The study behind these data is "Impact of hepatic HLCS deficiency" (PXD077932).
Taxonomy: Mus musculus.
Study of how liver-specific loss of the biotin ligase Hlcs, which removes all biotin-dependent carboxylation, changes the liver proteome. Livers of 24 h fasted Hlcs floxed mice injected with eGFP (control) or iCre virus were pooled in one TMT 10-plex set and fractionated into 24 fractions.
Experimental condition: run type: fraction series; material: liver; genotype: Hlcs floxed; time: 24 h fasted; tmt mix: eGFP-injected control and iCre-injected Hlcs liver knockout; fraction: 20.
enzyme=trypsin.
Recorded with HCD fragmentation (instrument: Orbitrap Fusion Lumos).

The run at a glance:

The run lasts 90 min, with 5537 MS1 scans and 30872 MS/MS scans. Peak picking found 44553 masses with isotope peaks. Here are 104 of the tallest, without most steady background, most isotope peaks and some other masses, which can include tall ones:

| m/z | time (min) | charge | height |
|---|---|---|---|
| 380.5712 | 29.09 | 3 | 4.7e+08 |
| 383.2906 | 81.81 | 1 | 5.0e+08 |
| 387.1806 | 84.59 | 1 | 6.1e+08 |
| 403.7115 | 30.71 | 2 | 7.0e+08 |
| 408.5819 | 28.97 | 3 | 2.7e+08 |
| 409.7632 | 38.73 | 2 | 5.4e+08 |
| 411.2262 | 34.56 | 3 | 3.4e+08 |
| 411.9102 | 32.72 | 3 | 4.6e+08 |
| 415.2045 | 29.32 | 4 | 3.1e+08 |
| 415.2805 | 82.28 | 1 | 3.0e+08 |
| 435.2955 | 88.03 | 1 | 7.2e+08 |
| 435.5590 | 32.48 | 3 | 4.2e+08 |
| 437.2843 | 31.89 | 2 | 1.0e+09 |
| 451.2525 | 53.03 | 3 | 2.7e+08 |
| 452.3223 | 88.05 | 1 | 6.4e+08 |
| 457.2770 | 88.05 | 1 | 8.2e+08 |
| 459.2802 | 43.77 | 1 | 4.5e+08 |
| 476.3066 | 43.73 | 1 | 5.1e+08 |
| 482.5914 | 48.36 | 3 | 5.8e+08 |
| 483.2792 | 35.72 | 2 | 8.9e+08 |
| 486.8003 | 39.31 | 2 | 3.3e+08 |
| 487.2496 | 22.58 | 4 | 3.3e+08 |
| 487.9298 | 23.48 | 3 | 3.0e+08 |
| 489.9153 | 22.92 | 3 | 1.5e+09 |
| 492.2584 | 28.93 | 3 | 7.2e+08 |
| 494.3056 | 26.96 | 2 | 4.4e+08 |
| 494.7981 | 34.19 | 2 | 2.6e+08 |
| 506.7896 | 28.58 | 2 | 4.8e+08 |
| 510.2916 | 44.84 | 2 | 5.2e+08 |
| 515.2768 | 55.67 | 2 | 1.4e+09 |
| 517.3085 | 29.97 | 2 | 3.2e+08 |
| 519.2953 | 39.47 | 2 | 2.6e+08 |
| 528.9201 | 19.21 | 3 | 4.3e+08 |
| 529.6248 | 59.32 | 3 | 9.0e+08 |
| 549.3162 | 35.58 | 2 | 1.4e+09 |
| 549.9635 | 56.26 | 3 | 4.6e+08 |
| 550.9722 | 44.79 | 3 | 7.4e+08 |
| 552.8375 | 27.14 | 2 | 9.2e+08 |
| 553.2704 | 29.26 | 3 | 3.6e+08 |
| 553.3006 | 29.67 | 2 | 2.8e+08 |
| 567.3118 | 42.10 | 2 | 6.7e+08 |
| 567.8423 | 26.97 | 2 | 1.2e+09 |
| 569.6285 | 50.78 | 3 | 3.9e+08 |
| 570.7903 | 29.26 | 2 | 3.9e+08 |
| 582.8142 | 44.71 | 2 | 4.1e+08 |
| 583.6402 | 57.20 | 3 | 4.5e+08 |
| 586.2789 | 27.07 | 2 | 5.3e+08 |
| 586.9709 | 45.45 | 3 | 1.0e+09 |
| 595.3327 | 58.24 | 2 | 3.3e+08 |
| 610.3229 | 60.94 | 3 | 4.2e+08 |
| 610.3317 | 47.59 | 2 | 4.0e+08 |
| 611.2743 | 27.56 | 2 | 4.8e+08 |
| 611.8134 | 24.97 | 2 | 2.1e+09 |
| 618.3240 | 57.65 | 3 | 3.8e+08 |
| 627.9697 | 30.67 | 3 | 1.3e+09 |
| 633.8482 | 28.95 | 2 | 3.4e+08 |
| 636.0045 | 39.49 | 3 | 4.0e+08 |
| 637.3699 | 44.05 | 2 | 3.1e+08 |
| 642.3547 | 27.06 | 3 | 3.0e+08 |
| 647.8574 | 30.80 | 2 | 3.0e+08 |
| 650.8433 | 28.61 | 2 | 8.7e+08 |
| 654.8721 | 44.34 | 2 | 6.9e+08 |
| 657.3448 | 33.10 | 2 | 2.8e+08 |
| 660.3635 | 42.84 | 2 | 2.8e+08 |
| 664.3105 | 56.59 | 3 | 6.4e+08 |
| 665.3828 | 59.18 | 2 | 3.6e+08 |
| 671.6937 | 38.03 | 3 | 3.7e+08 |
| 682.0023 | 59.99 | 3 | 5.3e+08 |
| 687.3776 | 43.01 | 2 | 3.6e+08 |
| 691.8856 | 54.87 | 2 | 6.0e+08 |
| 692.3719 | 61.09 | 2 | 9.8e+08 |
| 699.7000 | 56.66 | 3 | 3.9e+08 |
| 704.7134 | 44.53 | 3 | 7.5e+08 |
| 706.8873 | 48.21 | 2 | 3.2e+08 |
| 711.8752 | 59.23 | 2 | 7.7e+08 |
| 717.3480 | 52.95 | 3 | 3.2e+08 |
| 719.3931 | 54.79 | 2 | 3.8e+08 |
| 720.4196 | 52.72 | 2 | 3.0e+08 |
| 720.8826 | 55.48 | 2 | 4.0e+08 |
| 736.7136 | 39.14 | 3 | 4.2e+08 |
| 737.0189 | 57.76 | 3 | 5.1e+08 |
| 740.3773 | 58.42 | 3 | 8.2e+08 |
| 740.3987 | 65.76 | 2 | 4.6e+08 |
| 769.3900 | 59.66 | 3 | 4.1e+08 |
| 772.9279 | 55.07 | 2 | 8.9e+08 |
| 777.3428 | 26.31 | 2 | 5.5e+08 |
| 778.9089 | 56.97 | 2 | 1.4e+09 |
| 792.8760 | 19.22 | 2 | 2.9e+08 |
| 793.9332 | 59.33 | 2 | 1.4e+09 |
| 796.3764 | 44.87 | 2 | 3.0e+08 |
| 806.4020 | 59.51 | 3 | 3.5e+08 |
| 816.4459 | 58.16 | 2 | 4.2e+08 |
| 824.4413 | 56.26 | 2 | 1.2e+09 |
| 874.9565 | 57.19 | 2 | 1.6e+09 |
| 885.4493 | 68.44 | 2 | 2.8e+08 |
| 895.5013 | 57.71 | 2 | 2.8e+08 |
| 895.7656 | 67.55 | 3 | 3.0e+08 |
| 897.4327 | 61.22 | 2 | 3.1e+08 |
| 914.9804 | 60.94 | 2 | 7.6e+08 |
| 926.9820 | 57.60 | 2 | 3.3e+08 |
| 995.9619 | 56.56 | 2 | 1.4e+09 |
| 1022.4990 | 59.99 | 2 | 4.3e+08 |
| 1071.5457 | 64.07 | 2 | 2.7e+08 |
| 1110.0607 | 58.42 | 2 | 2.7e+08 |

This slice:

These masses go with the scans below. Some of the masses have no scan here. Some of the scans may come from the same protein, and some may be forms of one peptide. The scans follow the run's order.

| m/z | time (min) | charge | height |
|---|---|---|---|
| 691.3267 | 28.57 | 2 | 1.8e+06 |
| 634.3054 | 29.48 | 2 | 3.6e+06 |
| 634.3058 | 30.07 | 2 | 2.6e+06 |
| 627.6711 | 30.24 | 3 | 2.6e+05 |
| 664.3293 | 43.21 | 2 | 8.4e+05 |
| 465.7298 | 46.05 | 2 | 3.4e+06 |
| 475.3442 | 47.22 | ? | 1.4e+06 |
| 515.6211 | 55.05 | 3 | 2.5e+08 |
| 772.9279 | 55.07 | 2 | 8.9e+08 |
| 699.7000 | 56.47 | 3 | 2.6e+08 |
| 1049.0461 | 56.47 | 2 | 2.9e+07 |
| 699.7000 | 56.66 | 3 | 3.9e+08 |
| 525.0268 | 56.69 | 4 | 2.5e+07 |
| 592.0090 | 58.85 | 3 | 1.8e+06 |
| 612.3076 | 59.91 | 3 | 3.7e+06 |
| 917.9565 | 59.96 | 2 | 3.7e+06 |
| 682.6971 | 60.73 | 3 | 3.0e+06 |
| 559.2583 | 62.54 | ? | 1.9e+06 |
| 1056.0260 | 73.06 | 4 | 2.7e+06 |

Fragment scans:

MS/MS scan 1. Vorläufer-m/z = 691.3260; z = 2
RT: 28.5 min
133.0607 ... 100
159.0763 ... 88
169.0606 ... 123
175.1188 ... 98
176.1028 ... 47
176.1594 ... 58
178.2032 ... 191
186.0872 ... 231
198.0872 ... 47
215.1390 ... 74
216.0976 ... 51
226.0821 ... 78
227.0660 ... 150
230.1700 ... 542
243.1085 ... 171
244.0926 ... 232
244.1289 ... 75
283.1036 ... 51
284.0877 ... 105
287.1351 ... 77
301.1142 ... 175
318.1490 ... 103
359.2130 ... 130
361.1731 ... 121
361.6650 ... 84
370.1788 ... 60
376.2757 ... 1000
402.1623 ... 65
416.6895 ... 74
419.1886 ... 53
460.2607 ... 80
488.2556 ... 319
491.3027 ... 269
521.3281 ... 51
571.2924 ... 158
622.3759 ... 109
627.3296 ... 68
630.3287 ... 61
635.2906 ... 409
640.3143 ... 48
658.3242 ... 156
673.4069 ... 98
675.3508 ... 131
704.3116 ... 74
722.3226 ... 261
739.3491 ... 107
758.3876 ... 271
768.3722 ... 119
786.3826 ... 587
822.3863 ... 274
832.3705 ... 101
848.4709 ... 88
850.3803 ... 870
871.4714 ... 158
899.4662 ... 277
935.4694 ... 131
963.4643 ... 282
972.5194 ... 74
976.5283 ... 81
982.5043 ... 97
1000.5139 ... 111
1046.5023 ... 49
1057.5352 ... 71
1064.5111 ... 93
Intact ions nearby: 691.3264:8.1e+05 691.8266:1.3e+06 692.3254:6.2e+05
Match: (+229.16)-EEM(+15.99)SQLTGQN - 99%
Source protein: Keratin, type I cytoskeletal 9 (KRT9, P35527, Homo sapiens) (or a close relative), a common contaminant
Identified fragments: 133.0607 y1 | 230.1700 cleaved tag | 243.1085 y2-H2O | 244.0926 y2-NH3 | 287.1351 internal-TGQ | 301.1142 y3-NH3 | 359.2130 b1 | 402.1623 y4-NH3 | 419.1886 y4 | 460.2607 a2 | 488.2556 b2 | 571.2924 b3-CH4SO | 635.2906 b3 | 658.3242 b4-CH4SO | 704.3116 b4-H2O | 722.3226 b4 | 786.3826 b5-CH4SO | 822.3863 a5 | 832.3705 b5-H2O | 850.3803 b5 | 899.4662 b6-CH4SO | 935.4694 a6 | 963.4643 b6 | 1000.5139 b7-CH4SO | 1046.5023 b7-H2O | 1057.5352 b8-CH4SO | 1064.5111 b7

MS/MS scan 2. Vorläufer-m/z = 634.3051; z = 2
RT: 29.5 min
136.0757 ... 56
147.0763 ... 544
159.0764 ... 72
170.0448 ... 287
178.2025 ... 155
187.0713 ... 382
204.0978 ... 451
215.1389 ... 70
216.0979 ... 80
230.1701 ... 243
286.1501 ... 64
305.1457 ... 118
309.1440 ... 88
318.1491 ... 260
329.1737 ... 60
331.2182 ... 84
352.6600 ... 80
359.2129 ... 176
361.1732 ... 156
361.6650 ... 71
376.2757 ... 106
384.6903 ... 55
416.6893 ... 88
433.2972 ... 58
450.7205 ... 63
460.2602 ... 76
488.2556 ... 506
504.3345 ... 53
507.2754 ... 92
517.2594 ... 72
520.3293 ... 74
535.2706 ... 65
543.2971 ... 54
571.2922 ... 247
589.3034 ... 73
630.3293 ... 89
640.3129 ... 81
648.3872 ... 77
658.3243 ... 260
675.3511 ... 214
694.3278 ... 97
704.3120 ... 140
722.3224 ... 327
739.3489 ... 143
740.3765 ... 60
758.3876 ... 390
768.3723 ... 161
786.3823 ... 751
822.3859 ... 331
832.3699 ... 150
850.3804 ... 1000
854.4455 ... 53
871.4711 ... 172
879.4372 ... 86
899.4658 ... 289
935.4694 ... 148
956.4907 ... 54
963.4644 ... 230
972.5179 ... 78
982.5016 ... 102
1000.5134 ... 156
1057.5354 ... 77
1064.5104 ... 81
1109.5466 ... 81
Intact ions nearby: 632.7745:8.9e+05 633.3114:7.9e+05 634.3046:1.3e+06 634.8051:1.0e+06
Relative to scan 1, this peptide measures about 114.04 Da lighter. Recurring here: that scan's b1, b2, b4, b5, b6 and b7. Moved by the same mass: that scan's y4 to 305.1457 (y3 here).
Match: (+229.16)-EEM(+15.99)SQLTGQ - 99%
Source protein: Keratin, type I cytoskeletal 9 (KRT9, P35527, Homo sapiens) (or a close relative), a common contaminant
Identified fragments: 147.0763 y1 | 187.0713 y2-NH3 | 204.0978 y2 | 230.1701 cleaved tag | 305.1457 y3 | 331.2182 a1 | 359.2129 b1 | 460.2602 a2 | 488.2556 b2 | 571.2922 b3-CH4SO | 658.3243 b4-CH4SO | 694.3278 a4 | 704.3120 b4-H2O | 722.3224 b4 | 786.3823 b5-CH4SO | 822.3859 a5 | 832.3699 b5-H2O | 850.3804 b5 | 899.4658 b6-CH4SO | 935.4694 a6 | 963.4644 b6 | 1000.5134 b7-CH4SO | 1057.5354 b8-CH4SO | 1064.5104 b7

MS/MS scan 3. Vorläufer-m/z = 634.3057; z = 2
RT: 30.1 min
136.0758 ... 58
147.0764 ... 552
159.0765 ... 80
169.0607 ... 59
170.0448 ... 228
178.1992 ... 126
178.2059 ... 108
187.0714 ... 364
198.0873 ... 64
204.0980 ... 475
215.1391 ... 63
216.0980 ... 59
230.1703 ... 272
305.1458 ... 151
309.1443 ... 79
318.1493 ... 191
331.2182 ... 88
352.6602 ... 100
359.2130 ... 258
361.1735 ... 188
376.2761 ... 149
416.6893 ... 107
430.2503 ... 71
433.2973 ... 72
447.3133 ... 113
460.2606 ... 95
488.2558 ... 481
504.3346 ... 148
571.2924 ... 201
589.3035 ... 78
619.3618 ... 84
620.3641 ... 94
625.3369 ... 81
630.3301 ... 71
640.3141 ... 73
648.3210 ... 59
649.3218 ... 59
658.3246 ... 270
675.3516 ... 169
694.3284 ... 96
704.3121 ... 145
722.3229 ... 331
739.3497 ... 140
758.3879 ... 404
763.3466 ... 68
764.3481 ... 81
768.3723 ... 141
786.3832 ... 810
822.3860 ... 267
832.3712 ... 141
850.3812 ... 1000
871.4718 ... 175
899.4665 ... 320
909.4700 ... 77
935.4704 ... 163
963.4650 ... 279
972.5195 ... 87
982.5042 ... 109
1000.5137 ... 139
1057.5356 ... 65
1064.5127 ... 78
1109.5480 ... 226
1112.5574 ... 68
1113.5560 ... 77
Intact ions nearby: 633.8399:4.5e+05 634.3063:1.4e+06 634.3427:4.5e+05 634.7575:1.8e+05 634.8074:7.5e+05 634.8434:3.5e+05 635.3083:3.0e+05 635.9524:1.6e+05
Same precursor as scan 2. The peaks in common include scan 2's b2, b4, b5, b6, b7, y1, y2 and y3.
Match: (+229.16)-EEM(+15.99)SQLTGQ - 99%
Source protein: Keratin, type I cytoskeletal 9 (KRT9, P35527, Homo sapiens) (or a close relative), a common contaminant
Identified fragments: 147.0764 y1 | 187.0714 y2-NH3 | 204.0980 y2 | 230.1703 cleaved tag | 305.1458 y3 | 331.2182 a1 | 359.2130 b1 | 460.2606 a2 | 488.2558 b2 | 571.2924 b3-CH4SO | 658.3246 b4-CH4SO | 694.3284 a4 | 704.3121 b4-H2O | 722.3229 b4 | 786.3832 b5-CH4SO | 822.3860 a5 | 832.3712 b5-H2O | 850.3812 b5 | 899.4665 b6-CH4SO | 935.4704 a6 | 963.4650 b6 | 1000.5137 b7-CH4SO | 1057.5356 b8-CH4SO | 1064.5127 b7

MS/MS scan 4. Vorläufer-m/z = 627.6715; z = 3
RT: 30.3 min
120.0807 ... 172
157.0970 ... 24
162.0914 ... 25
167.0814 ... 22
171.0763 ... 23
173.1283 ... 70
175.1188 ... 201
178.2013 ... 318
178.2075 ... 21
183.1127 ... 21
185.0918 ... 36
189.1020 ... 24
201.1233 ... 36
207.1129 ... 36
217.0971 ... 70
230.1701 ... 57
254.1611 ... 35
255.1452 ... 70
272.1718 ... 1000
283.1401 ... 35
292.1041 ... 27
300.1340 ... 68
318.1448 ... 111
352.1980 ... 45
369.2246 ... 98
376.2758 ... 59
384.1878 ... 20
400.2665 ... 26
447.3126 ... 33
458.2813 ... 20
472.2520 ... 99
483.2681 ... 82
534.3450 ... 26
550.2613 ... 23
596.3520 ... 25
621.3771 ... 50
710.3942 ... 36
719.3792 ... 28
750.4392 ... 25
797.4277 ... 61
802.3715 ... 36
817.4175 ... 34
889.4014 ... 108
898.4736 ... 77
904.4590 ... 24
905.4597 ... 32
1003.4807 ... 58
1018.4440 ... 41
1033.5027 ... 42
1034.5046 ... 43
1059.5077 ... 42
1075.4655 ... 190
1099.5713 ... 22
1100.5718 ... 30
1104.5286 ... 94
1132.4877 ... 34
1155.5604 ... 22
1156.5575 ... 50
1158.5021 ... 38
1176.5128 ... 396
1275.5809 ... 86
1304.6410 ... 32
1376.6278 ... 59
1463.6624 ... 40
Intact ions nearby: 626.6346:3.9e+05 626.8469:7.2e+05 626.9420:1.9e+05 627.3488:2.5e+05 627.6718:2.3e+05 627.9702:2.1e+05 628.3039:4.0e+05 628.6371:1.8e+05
Match: (+229.16)-EVSSSGQEVQSSAK(+229.16) - 90%
Source protein: Keratin, type I cytoskeletal 9 (KRT9, P35527, Homo sapiens) (or a close relative), a common contaminant
Identified fragments: 230.1701 cleaved tag | 376.2758 y1 | 447.3126 y2 | 458.2813 b2 | 534.3450 y3 | 621.3771 y4 | 719.3792 b5 | 904.4590 b7 | 1033.5027 b8 | 1034.5046 b8 isotope

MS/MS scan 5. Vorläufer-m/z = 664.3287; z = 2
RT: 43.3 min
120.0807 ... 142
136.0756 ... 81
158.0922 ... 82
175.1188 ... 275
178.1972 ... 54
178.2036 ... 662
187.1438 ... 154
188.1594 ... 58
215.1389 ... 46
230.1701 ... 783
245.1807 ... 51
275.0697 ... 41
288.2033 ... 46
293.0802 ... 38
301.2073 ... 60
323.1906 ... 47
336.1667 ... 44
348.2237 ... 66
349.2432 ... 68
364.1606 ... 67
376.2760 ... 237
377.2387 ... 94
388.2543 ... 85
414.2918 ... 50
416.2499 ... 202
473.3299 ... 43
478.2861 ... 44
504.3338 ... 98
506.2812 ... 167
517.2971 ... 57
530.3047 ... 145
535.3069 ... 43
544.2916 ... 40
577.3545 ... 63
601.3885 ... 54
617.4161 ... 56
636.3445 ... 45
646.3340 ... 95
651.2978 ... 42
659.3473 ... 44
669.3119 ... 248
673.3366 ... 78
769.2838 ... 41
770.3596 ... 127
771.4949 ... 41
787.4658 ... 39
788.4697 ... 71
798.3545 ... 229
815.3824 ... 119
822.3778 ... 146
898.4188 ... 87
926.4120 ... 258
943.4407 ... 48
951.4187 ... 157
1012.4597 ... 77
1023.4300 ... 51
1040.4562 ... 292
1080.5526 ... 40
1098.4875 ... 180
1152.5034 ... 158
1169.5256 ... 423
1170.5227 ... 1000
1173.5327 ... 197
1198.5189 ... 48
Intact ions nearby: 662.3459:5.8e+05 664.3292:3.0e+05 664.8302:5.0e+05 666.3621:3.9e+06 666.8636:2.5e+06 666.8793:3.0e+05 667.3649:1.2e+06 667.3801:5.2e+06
Match: (+229.16)-FEM(+31.99)EQNLR - 90%
Source protein: Keratin, type I cytoskeletal 9 (KRT9, P35527, Homo sapiens) (or a close relative), a common contaminant
Identified fragments: 120.0807 imm(F) | 158.0922 y1-NH3 | 175.1188 y1 | 230.1701 cleaved tag | 288.2033 y2 | 349.2432 a1 | 377.2387 b1 | 478.2861 a2 | 506.2812 b2 | 530.3047 y4 | 651.2978 b3-H2O | 659.3473 y5 | 669.3119 b3 | 770.3596 a4 | 798.3545 b4 | 822.3778 y6 | 898.4188 a5 | 926.4120 b5 | 951.4187 y7 | 1012.4597 a6 | 1023.4300 b6-NH3 | 1040.4562 b6

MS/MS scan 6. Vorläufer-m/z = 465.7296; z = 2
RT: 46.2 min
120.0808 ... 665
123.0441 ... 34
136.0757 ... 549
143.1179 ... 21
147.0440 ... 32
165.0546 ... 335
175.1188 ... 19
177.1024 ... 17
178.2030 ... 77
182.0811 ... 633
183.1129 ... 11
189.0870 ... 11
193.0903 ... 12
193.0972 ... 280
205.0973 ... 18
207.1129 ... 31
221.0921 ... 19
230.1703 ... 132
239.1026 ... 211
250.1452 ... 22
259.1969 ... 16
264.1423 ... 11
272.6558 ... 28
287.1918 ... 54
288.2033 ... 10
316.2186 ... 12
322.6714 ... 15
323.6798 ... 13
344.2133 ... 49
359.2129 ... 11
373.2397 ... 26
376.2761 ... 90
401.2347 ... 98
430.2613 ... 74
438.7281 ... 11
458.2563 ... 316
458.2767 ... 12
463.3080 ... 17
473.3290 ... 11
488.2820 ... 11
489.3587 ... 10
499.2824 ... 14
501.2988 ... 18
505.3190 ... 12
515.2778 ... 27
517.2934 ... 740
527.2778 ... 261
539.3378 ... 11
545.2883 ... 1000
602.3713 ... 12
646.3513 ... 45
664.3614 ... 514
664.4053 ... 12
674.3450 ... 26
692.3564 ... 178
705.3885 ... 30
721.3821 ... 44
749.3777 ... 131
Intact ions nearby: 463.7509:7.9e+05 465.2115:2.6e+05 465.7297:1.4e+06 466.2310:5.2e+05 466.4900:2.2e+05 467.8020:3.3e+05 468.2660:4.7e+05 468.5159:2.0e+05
Match: (+229.16)-GGGGSFGY - 99%
Source protein: Keratin, type I cytoskeletal 9 (KRT9, P35527, Homo sapiens) (or a close relative), a common contaminant
Identified fragments: 120.0808 imm(F) | 136.0757 imm(Y) | 177.1024 internal-FG-CO | 182.0811 y1 | 205.0973 internal-FG | 221.0921 y2-H2O | 230.1703 cleaved tag | 239.1026 y2 | 259.1969 a1 | 287.1918 b1 | 316.2186 a2 | 344.2133 b2 | 373.2397 a3 | 401.2347 b3 | 430.2613 a4 | 458.2563 b4 | 517.2934 a5 | 527.2778 b5-H2O | 545.2883 b5 | 664.3614 a6 | 674.3450 b6-H2O | 692.3564 b6 | 721.3821 a7 | 749.3777 b7

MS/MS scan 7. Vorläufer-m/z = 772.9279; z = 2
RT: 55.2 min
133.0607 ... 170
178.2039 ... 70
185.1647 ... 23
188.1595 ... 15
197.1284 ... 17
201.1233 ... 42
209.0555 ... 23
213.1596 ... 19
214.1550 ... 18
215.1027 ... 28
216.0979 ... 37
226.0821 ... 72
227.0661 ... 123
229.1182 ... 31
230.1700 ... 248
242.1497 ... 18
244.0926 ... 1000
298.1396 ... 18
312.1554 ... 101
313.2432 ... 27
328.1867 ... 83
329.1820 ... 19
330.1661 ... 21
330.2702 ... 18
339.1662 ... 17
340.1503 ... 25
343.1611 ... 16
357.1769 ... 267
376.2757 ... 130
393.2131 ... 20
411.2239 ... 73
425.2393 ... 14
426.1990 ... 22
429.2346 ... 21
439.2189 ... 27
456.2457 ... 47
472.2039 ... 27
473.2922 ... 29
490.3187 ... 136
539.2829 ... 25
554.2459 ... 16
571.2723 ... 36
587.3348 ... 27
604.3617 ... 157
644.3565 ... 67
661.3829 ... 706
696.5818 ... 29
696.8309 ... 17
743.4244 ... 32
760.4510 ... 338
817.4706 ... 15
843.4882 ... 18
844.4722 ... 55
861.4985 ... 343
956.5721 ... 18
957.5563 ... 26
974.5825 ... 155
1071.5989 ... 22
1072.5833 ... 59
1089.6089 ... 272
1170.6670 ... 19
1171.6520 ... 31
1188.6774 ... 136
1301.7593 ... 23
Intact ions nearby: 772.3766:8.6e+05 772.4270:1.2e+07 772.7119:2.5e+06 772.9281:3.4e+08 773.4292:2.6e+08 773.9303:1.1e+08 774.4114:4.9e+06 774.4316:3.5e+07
Match: DQIVDLTVGNNK(+229.16) - 99%
Source protein: Keratin, type I cytoskeletal 9 (KRT9, P35527, Homo sapiens) (or a close relative), a common contaminant
Identified fragments: 185.1647 internal-IV-CO | 201.1233 internal-TV | 213.1596 internal-IV | 214.1550 internal-QI-CO | 215.1027 internal-VD | 216.0979 a2 | 226.0821 b2-H2O | 227.0661 b2-NH3 | 229.1182 internal-DL | 230.1700 cleaved tag | 242.1497 internal-QI | 244.0926 b2 | 312.1554 internal-DLT-H2O | 328.1867 internal-IVD | 329.1820 a3 | 330.1661 internal-DLT | 339.1662 b3-H2O | 340.1503 b3-NH3 | 357.1769 b3 | 376.2757 y1 | 429.2346 internal-VDLT | 439.2189 b4-NH3 | 456.2457 b4 | 473.2922 y2-NH3 | 490.3187 y2 | 554.2459 b5-NH3 | 571.2723 b5 | 587.3348 y3-NH3 | 604.3617 y3 | 644.3565 y4-NH3 | 661.3829 y4 | 743.4244 y5-NH3 | 760.4510 y5 | 843.4882 y6-H2O | 844.4722 y6-NH3 | 861.4985 y6 | 956.5721 y7-H2O | 957.5563 y7-NH3 | 974.5825 y7 | 1071.5989 y8-H2O | 1072.5833 y8-NH3 | 1089.6089 y8 | 1170.6670 y9-H2O | 1171.6520 y9-NH3 | 1188.6774 y9 | 1301.7593 y10

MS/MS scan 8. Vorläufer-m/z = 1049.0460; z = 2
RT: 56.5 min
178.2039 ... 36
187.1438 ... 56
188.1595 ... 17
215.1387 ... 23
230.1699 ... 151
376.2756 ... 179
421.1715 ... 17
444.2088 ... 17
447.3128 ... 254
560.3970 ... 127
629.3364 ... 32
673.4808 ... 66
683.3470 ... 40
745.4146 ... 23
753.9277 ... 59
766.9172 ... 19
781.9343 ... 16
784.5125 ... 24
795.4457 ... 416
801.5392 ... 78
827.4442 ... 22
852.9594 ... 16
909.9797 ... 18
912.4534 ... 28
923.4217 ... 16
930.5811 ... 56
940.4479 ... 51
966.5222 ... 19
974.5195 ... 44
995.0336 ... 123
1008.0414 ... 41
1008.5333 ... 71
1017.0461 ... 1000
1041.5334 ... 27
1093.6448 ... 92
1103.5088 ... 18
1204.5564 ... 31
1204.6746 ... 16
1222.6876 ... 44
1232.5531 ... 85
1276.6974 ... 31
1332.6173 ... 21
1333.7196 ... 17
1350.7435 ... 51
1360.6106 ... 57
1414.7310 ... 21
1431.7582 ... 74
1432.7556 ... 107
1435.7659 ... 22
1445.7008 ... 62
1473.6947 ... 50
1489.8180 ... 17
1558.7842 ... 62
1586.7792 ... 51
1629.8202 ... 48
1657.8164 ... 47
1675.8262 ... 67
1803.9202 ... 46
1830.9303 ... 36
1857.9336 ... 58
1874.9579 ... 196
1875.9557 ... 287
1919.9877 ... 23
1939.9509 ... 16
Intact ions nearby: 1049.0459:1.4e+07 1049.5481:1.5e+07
Match: TLNDM(+15.99)RQEYEQLIAK(+229.16) - 99%
Source protein: Keratin, type I cytoskeletal 9 (KRT9, P35527, Homo sapiens) (or a close relative), a common contaminant
Identified fragments: 187.1438 a2 | 215.1387 b2 | 230.1699 cleaved tag | 376.2756 y1 | 421.1715 internal-QEY | 444.2088 b4 | 447.3128 y2 | 560.3970 y3 | 673.4808 y4 | 683.3470 b6-CH4SO | 745.4146 y10-NH3(2+) | 753.9277 y10(2+) | 784.5125 y5-NH3 | 795.4457 y11-CH4SO(2+) | 801.5392 y5 | 827.4442 y11(2+) | 930.5811 y6 | 940.4479 b8-CH4SO | 1017.0461 p-CH4SO(2+) | 1093.6448 y7 | 1103.5088 b9-CH4SO | 1204.6746 y8-H2O | 1222.6876 y8 | 1232.5531 b10-CH4SO | 1333.7196 y9-NH3 | 1350.7435 y9 | 1360.6106 b11-CH4SO | 1473.6947 b12-CH4SO | 1489.8180 y10-NH3 | 1586.7792 b13-CH4SO | 1657.8164 b14-CH4SO

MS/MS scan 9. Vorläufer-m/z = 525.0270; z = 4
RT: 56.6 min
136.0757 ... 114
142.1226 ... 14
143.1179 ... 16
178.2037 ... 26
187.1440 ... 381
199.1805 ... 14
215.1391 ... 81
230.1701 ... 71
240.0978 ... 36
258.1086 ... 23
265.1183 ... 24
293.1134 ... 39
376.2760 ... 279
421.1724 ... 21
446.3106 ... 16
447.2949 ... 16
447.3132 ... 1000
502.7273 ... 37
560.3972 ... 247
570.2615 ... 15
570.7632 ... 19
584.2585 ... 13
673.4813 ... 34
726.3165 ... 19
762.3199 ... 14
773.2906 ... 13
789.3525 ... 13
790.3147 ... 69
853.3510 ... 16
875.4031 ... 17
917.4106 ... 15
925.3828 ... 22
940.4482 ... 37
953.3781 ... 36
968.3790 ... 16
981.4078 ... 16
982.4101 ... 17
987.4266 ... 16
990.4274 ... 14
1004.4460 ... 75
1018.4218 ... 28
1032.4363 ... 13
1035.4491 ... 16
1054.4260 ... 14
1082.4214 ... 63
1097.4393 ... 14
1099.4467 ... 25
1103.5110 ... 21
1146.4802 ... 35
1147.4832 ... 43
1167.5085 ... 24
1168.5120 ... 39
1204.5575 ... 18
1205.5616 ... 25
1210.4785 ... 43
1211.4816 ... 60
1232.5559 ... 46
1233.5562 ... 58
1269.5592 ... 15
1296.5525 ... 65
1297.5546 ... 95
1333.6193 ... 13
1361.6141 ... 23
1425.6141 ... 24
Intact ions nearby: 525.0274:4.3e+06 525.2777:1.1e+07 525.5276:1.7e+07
The same neutral mass as scan 8, in a different charge state and at about the same time. The peaks in common include that scan's b2, y1, y2, y3 and y4.
Match: TLNDM(+15.99)RQEYEQLIAK(+229.16) - 99%
Source protein: Keratin, type I cytoskeletal 9 (KRT9, P35527, Homo sapiens) (or a close relative), a common contaminant
Identified fragments: 136.0757 imm(Y) | 187.1440 a2 | 215.1391 b2 | 230.1701 cleaved tag | 240.0978 internal-QE-H2O | 258.1086 internal-QE | 265.1183 internal-EY-CO | 293.1134 internal-EY | 376.2760 y1 | 421.1724 internal-QEY | 447.3132 y2 | 502.7273 b8(2+) | 560.3972 y3 | 584.2585 b9(2+) | 673.4813 y4 | 875.4031 b7 | 940.4482 b8-CH4SO | 987.4266 b8-NH3 | 1004.4460 b8 | 1103.5110 b9-CH4SO | 1167.5085 b9 | 1232.5559 b10-CH4SO | 1233.5562 b10-CH4SO isotope | 1296.5525 b10 | 1297.5546 b10 isotope

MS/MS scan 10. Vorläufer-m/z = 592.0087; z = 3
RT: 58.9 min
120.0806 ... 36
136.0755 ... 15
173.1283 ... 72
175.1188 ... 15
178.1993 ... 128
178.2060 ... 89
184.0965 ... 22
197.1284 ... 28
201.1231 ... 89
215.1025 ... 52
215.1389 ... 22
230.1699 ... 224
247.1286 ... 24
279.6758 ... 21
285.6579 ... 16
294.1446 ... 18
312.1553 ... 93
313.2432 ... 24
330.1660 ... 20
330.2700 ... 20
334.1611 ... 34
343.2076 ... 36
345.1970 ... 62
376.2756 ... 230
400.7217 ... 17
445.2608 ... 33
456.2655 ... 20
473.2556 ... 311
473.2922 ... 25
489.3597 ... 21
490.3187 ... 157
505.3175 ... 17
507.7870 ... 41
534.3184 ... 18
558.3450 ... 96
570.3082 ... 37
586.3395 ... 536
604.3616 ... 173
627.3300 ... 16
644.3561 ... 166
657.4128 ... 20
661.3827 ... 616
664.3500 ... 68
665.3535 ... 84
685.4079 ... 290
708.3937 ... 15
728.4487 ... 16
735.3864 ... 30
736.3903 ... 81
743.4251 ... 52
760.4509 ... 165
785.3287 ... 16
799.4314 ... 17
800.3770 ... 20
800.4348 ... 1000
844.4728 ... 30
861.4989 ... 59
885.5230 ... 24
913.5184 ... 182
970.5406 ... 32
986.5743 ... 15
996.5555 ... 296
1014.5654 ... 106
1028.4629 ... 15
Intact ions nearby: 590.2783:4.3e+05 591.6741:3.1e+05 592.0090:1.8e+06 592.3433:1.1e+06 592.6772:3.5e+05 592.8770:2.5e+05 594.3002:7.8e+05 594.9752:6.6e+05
Against scan 7, the neutral mass is about 229.16 Da heavier. Recurring here: that scan's y1, y2, y3, y4, y5 and y6. Moved by the same mass: scan 7's b2 to 473.2556, b3 to 586.3395, b4 to 685.4079, b5 to 800.4348.
Match: (+229.16)-DQIVDLTVGNNK(+229.16) - 99%
Source protein: Keratin, type I cytoskeletal 9 (KRT9, P35527, Homo sapiens) (or a close relative), a common contaminant
Identified fragments: 173.1283 internal-TV-CO | 197.1284 internal-LT-H2O | 201.1231 internal-TV | 215.1025 internal-VD | 215.1389 internal-LT | 230.1699 cleaved tag | 312.1553 internal-DLT-H2O | 330.1660 internal-DLT | 345.1970 b1 | 376.2756 y1 | 445.2608 a2 | 473.2556 b2 | 473.2922 y2-NH3 | 490.3187 y2 | 558.3450 a3 | 586.3395 b3 | 604.3616 y3 | 644.3561 y4-NH3 | 657.4128 a4 | 661.3827 y4 | 685.4079 b4 | 743.4251 y5-NH3 | 760.4509 y5 | 800.4348 b5 | 844.4728 y6-NH3 | 861.4989 y6 | 885.5230 a6 | 913.5184 b6 | 986.5743 a7 | 996.5555 b7-H2O | 1014.5654 b7

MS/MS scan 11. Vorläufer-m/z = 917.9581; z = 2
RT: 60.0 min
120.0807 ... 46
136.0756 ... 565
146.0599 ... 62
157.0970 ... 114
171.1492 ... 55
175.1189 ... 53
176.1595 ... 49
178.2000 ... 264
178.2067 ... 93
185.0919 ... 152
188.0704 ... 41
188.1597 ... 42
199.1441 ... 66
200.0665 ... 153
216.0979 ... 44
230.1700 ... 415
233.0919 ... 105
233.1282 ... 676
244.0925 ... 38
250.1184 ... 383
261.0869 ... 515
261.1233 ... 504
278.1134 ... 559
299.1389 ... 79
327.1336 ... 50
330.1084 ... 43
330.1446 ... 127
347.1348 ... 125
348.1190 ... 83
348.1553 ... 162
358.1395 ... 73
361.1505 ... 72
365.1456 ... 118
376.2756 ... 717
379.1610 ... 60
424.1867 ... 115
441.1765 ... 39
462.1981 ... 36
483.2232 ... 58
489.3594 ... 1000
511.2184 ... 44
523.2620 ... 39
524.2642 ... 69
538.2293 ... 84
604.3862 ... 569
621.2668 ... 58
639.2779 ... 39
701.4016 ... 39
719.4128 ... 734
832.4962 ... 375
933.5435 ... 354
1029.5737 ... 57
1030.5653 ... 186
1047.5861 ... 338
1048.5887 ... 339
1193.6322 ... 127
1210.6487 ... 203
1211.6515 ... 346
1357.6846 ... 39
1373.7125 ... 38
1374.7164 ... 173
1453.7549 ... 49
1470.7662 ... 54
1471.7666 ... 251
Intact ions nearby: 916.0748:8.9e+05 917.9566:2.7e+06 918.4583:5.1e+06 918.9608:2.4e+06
Match: NYSPYYNTIDDLK(+229.16) - 99%
Source protein: Keratin, type I cytoskeletal 9 (KRT9, P35527, Homo sapiens) (or a close relative), a common contaminant
Identified fragments: 136.0756 imm(Y) | 157.0970 internal-SP-CO | 185.0919 internal-SP | 216.0979 internal-NT | 230.1700 cleaved tag | 233.1282 internal-PY-CO | 250.1184 a2 | 261.0869 b2-NH3 | 261.1233 internal-PY | 278.1134 b2 | 299.1389 internal-YY-CO | 327.1336 internal-YY | 330.1446 internal-YSP-H2O | 347.1348 b3-H2O | 348.1190 b3-NH3 | 348.1553 internal-YSP | 361.1505 internal-YNT-H2O | 365.1456 b3 | 376.2756 y1 | 379.1610 internal-YNT | 424.1867 internal-PYY | 441.1765 internal-YYN | 462.1981 b4 | 489.3594 y2 | 511.2184 internal-YSPY | 538.2293 internal-PYYN | 604.3862 y3 | 639.2779 internal-PYYNT | 701.4016 y4-H2O | 719.4128 y4 | 832.4962 y5 | 933.5435 y6 | 1029.5737 y7-H2O | 1030.5653 y7-NH3 | 1047.5861 y7 | 1048.5887 y7 isotope | 1193.6322 y8-NH3 | 1210.6487 y8 | 1373.7125 y9 | 1470.7662 y10

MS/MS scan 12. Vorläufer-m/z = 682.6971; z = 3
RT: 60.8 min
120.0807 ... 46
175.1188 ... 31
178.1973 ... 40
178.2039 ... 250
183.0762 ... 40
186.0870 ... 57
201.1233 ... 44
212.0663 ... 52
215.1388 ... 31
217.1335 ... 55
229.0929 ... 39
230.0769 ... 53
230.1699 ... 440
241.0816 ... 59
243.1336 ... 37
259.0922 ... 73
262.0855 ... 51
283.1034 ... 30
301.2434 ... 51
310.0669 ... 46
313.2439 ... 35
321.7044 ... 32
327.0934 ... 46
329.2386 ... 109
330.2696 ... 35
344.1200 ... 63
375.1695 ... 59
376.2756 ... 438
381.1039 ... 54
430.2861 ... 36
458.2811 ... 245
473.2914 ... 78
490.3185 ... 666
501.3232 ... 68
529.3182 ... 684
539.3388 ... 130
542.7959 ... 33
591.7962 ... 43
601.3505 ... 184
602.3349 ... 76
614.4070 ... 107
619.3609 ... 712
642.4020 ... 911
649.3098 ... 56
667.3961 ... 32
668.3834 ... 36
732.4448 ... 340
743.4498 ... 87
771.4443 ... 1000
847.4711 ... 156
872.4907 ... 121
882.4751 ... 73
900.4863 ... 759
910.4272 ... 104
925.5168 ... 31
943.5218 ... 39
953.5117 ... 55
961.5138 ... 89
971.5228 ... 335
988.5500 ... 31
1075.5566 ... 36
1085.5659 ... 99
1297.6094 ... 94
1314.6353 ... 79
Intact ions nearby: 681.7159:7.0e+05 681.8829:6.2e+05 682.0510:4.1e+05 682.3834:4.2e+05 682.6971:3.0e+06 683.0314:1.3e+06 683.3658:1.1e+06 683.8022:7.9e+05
Match: (+229.16)-VQ(+0.98)ALEEANNDLENK(+229.16) - 99%
Source protein: Keratin, type I cytoskeletal 9 (KRT9, P35527, Homo sapiens) (or a close relative), a common contaminant
Identified fragments: 186.0870 internal-AN | 215.1388 internal-LE-CO | 229.0929 internal-NN | 230.0769 internal-ND | 230.1699 cleaved tag | 241.0816 internal-EE-H2O | 243.1336 internal-LE | 259.0922 internal-EE | 301.2434 a1 | 329.2386 b1 | 344.1200 internal-NND | 376.2756 y1 | 430.2861 a2 | 458.2811 b2 | 473.2914 y2-NH3 | 490.3185 y2 | 501.3232 a3 | 529.3182 b3 | 601.3505 y3-H2O | 602.3349 y3-NH3 | 614.4070 a4 | 619.3609 y3 | 642.4020 b4 | 732.4448 y4 | 743.4498 a5 | 771.4443 b5 | 847.4711 y5 | 872.4907 a6 | 882.4751 b6-H2O | 900.4863 b6 | 953.5117 b7-H2O | 961.5138 y6 | 971.5228 b7 | 1075.5566 y7 | 1085.5659 b8 | 1297.6094 b10-NH3 | 1314.6353 b10

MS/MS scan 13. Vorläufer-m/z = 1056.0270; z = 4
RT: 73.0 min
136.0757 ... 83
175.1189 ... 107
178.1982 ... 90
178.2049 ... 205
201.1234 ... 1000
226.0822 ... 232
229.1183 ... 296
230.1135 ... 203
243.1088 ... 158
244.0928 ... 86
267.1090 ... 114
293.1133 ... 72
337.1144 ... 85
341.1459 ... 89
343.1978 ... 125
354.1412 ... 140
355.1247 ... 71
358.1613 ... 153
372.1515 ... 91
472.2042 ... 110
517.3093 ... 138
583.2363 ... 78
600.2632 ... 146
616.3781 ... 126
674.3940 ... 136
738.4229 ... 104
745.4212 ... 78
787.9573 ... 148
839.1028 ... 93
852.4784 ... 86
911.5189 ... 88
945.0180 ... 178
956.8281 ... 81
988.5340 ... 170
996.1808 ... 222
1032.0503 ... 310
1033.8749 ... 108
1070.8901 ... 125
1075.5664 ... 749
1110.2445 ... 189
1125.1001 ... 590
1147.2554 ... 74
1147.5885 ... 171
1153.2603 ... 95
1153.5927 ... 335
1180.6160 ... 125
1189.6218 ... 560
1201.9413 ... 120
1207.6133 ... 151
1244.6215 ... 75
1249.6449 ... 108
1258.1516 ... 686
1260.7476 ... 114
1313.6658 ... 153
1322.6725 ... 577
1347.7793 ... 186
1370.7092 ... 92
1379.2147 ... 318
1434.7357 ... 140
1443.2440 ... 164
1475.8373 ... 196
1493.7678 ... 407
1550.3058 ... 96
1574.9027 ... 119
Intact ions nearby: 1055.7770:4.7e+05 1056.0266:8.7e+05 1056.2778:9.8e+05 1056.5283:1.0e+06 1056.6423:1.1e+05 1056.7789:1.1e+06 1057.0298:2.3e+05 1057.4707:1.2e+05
Match: (+229.16)-ENQYETQITQIEHEVSSSGQEVQSSAK(+229.16)EVTQLR - 90%
Source protein: Keratin, type I cytoskeletal 9 (KRT9, P35527, Homo sapiens) (or a close relative), a common contaminant
Identified fragments: 136.0757 imm(Y) | 175.1189 y1 | 201.1234 internal-VT | 229.1183 internal-EV | 230.1135 internal-TQ | 243.1088 internal-NQ | 267.1090 internal-EH | 293.1133 internal-YE | 343.1978 internal-TQI | 517.3093 y4 | 616.3781 y5 | 674.3940 y10(2+) | 738.4229 y11(2+) | 745.4212 y6 | 787.9573 y12(2+) | 839.1028 y21(3+) | 852.4784 y13(2+) | 945.0180 y15(2+) | 988.5340 y16(2+) | 996.1808 y25(3+) | 1032.0503 y17(2+) | 1033.8749 y26(3+) | 1075.5664 y18(2+) | 1110.2445 y28(3+) | 1125.1001 y19(2+) | 1153.2603 y29(3+) | 1153.5927 y29(3+) isotope | 1180.6160 y20-H2O(2+) | 1189.6218 y20(2+) | 1207.6133 y30(3+) | 1249.6449 y21-NH3(2+) | 1258.1516 y21(2+) | 1260.7476 y9 | 1313.6658 y22-H2O(2+) | 1322.6725 y22(2+) | 1347.7793 y10 | 1370.7092 y23-NH3(2+) | 1379.2147 y23(2+) | 1434.7357 y24-NH3(2+) | 1443.2440 y24(2+) | 1475.8373 y11 | 1493.7678 y25(2+) | 1550.3058 y26(2+) | 1574.9027 y12

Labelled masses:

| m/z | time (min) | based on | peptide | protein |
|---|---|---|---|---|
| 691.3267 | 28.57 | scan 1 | (+229.16)-EEM(+15.99)SQLTGQN | KRT9 of Homo sapiens (or a close relative), a contaminant |
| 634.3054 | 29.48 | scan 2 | (+229.16)-EEM(+15.99)SQLTGQ | KRT9 of Homo sapiens (or a close relative), a contaminant |
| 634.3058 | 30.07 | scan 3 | (+229.16)-EEM(+15.99)SQLTGQ | KRT9 of Homo sapiens (or a close relative), a contaminant |
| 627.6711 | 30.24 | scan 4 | (+229.16)-EVSSSGQEVQSSAK(+229.16) | KRT9 of Homo sapiens (or a close relative), a contaminant |
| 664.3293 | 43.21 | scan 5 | (+229.16)-FEM(+31.99)EQNLR | KRT9 of Homo sapiens (or a close relative), a contaminant |
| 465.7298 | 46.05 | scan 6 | (+229.16)-GGGGSFGY | KRT9 of Homo sapiens (or a close relative), a contaminant |
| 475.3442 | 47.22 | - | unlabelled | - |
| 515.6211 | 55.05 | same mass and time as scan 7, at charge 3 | DQIVDLTVGNNK(+229.16) | KRT9 of Homo sapiens (or a close relative), a contaminant |
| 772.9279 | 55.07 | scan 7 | DQIVDLTVGNNK(+229.16) | KRT9 of Homo sapiens (or a close relative), a contaminant |
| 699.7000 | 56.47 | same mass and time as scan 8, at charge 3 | TLNDM(+15.99)RQEYEQLIAK(+229.16) | KRT9 of Homo sapiens (or a close relative), a contaminant |
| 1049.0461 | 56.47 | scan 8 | TLNDM(+15.99)RQEYEQLIAK(+229.16) | KRT9 of Homo sapiens (or a close relative), a contaminant |
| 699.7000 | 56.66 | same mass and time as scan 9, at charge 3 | TLNDM(+15.99)RQEYEQLIAK(+229.16) | KRT9 of Homo sapiens (or a close relative), a contaminant |
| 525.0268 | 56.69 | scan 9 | TLNDM(+15.99)RQEYEQLIAK(+229.16) | KRT9 of Homo sapiens (or a close relative), a contaminant |
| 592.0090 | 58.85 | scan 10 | (+229.16)-DQIVDLTVGNNK(+229.16) | KRT9 of Homo sapiens (or a close relative), a contaminant |
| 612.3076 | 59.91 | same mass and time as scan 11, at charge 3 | NYSPYYNTIDDLK(+229.16) | KRT9 of Homo sapiens (or a close relative), a contaminant |
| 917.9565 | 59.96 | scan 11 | NYSPYYNTIDDLK(+229.16) | KRT9 of Homo sapiens (or a close relative), a contaminant |
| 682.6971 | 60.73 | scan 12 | (+229.16)-VQ(+0.98)ALEEANNDLENK(+229.16) | KRT9 of Homo sapiens (or a close relative), a contaminant |
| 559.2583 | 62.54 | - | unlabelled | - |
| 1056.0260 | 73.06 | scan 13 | (+229.16)-ENQYETQITQIEHEVSSSGQEVQSSAK(+229.16)EVTQLR | KRT9 of Homo sapiens (or a close relative), a contaminant |

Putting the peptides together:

- Scans 1, 2, 3, 4, 5, 6, 7, 8, 9, 10, 11, 12 and 13: 10 peptides of Keratin, type I cytoskeletal 9 (KRT9, P35527, Homo sapiens), a common contaminant. These scans cover residues 64-71, 171-184, 200-224, 243-250, 294-303, 322-336 and 342-374 of its 623 residues.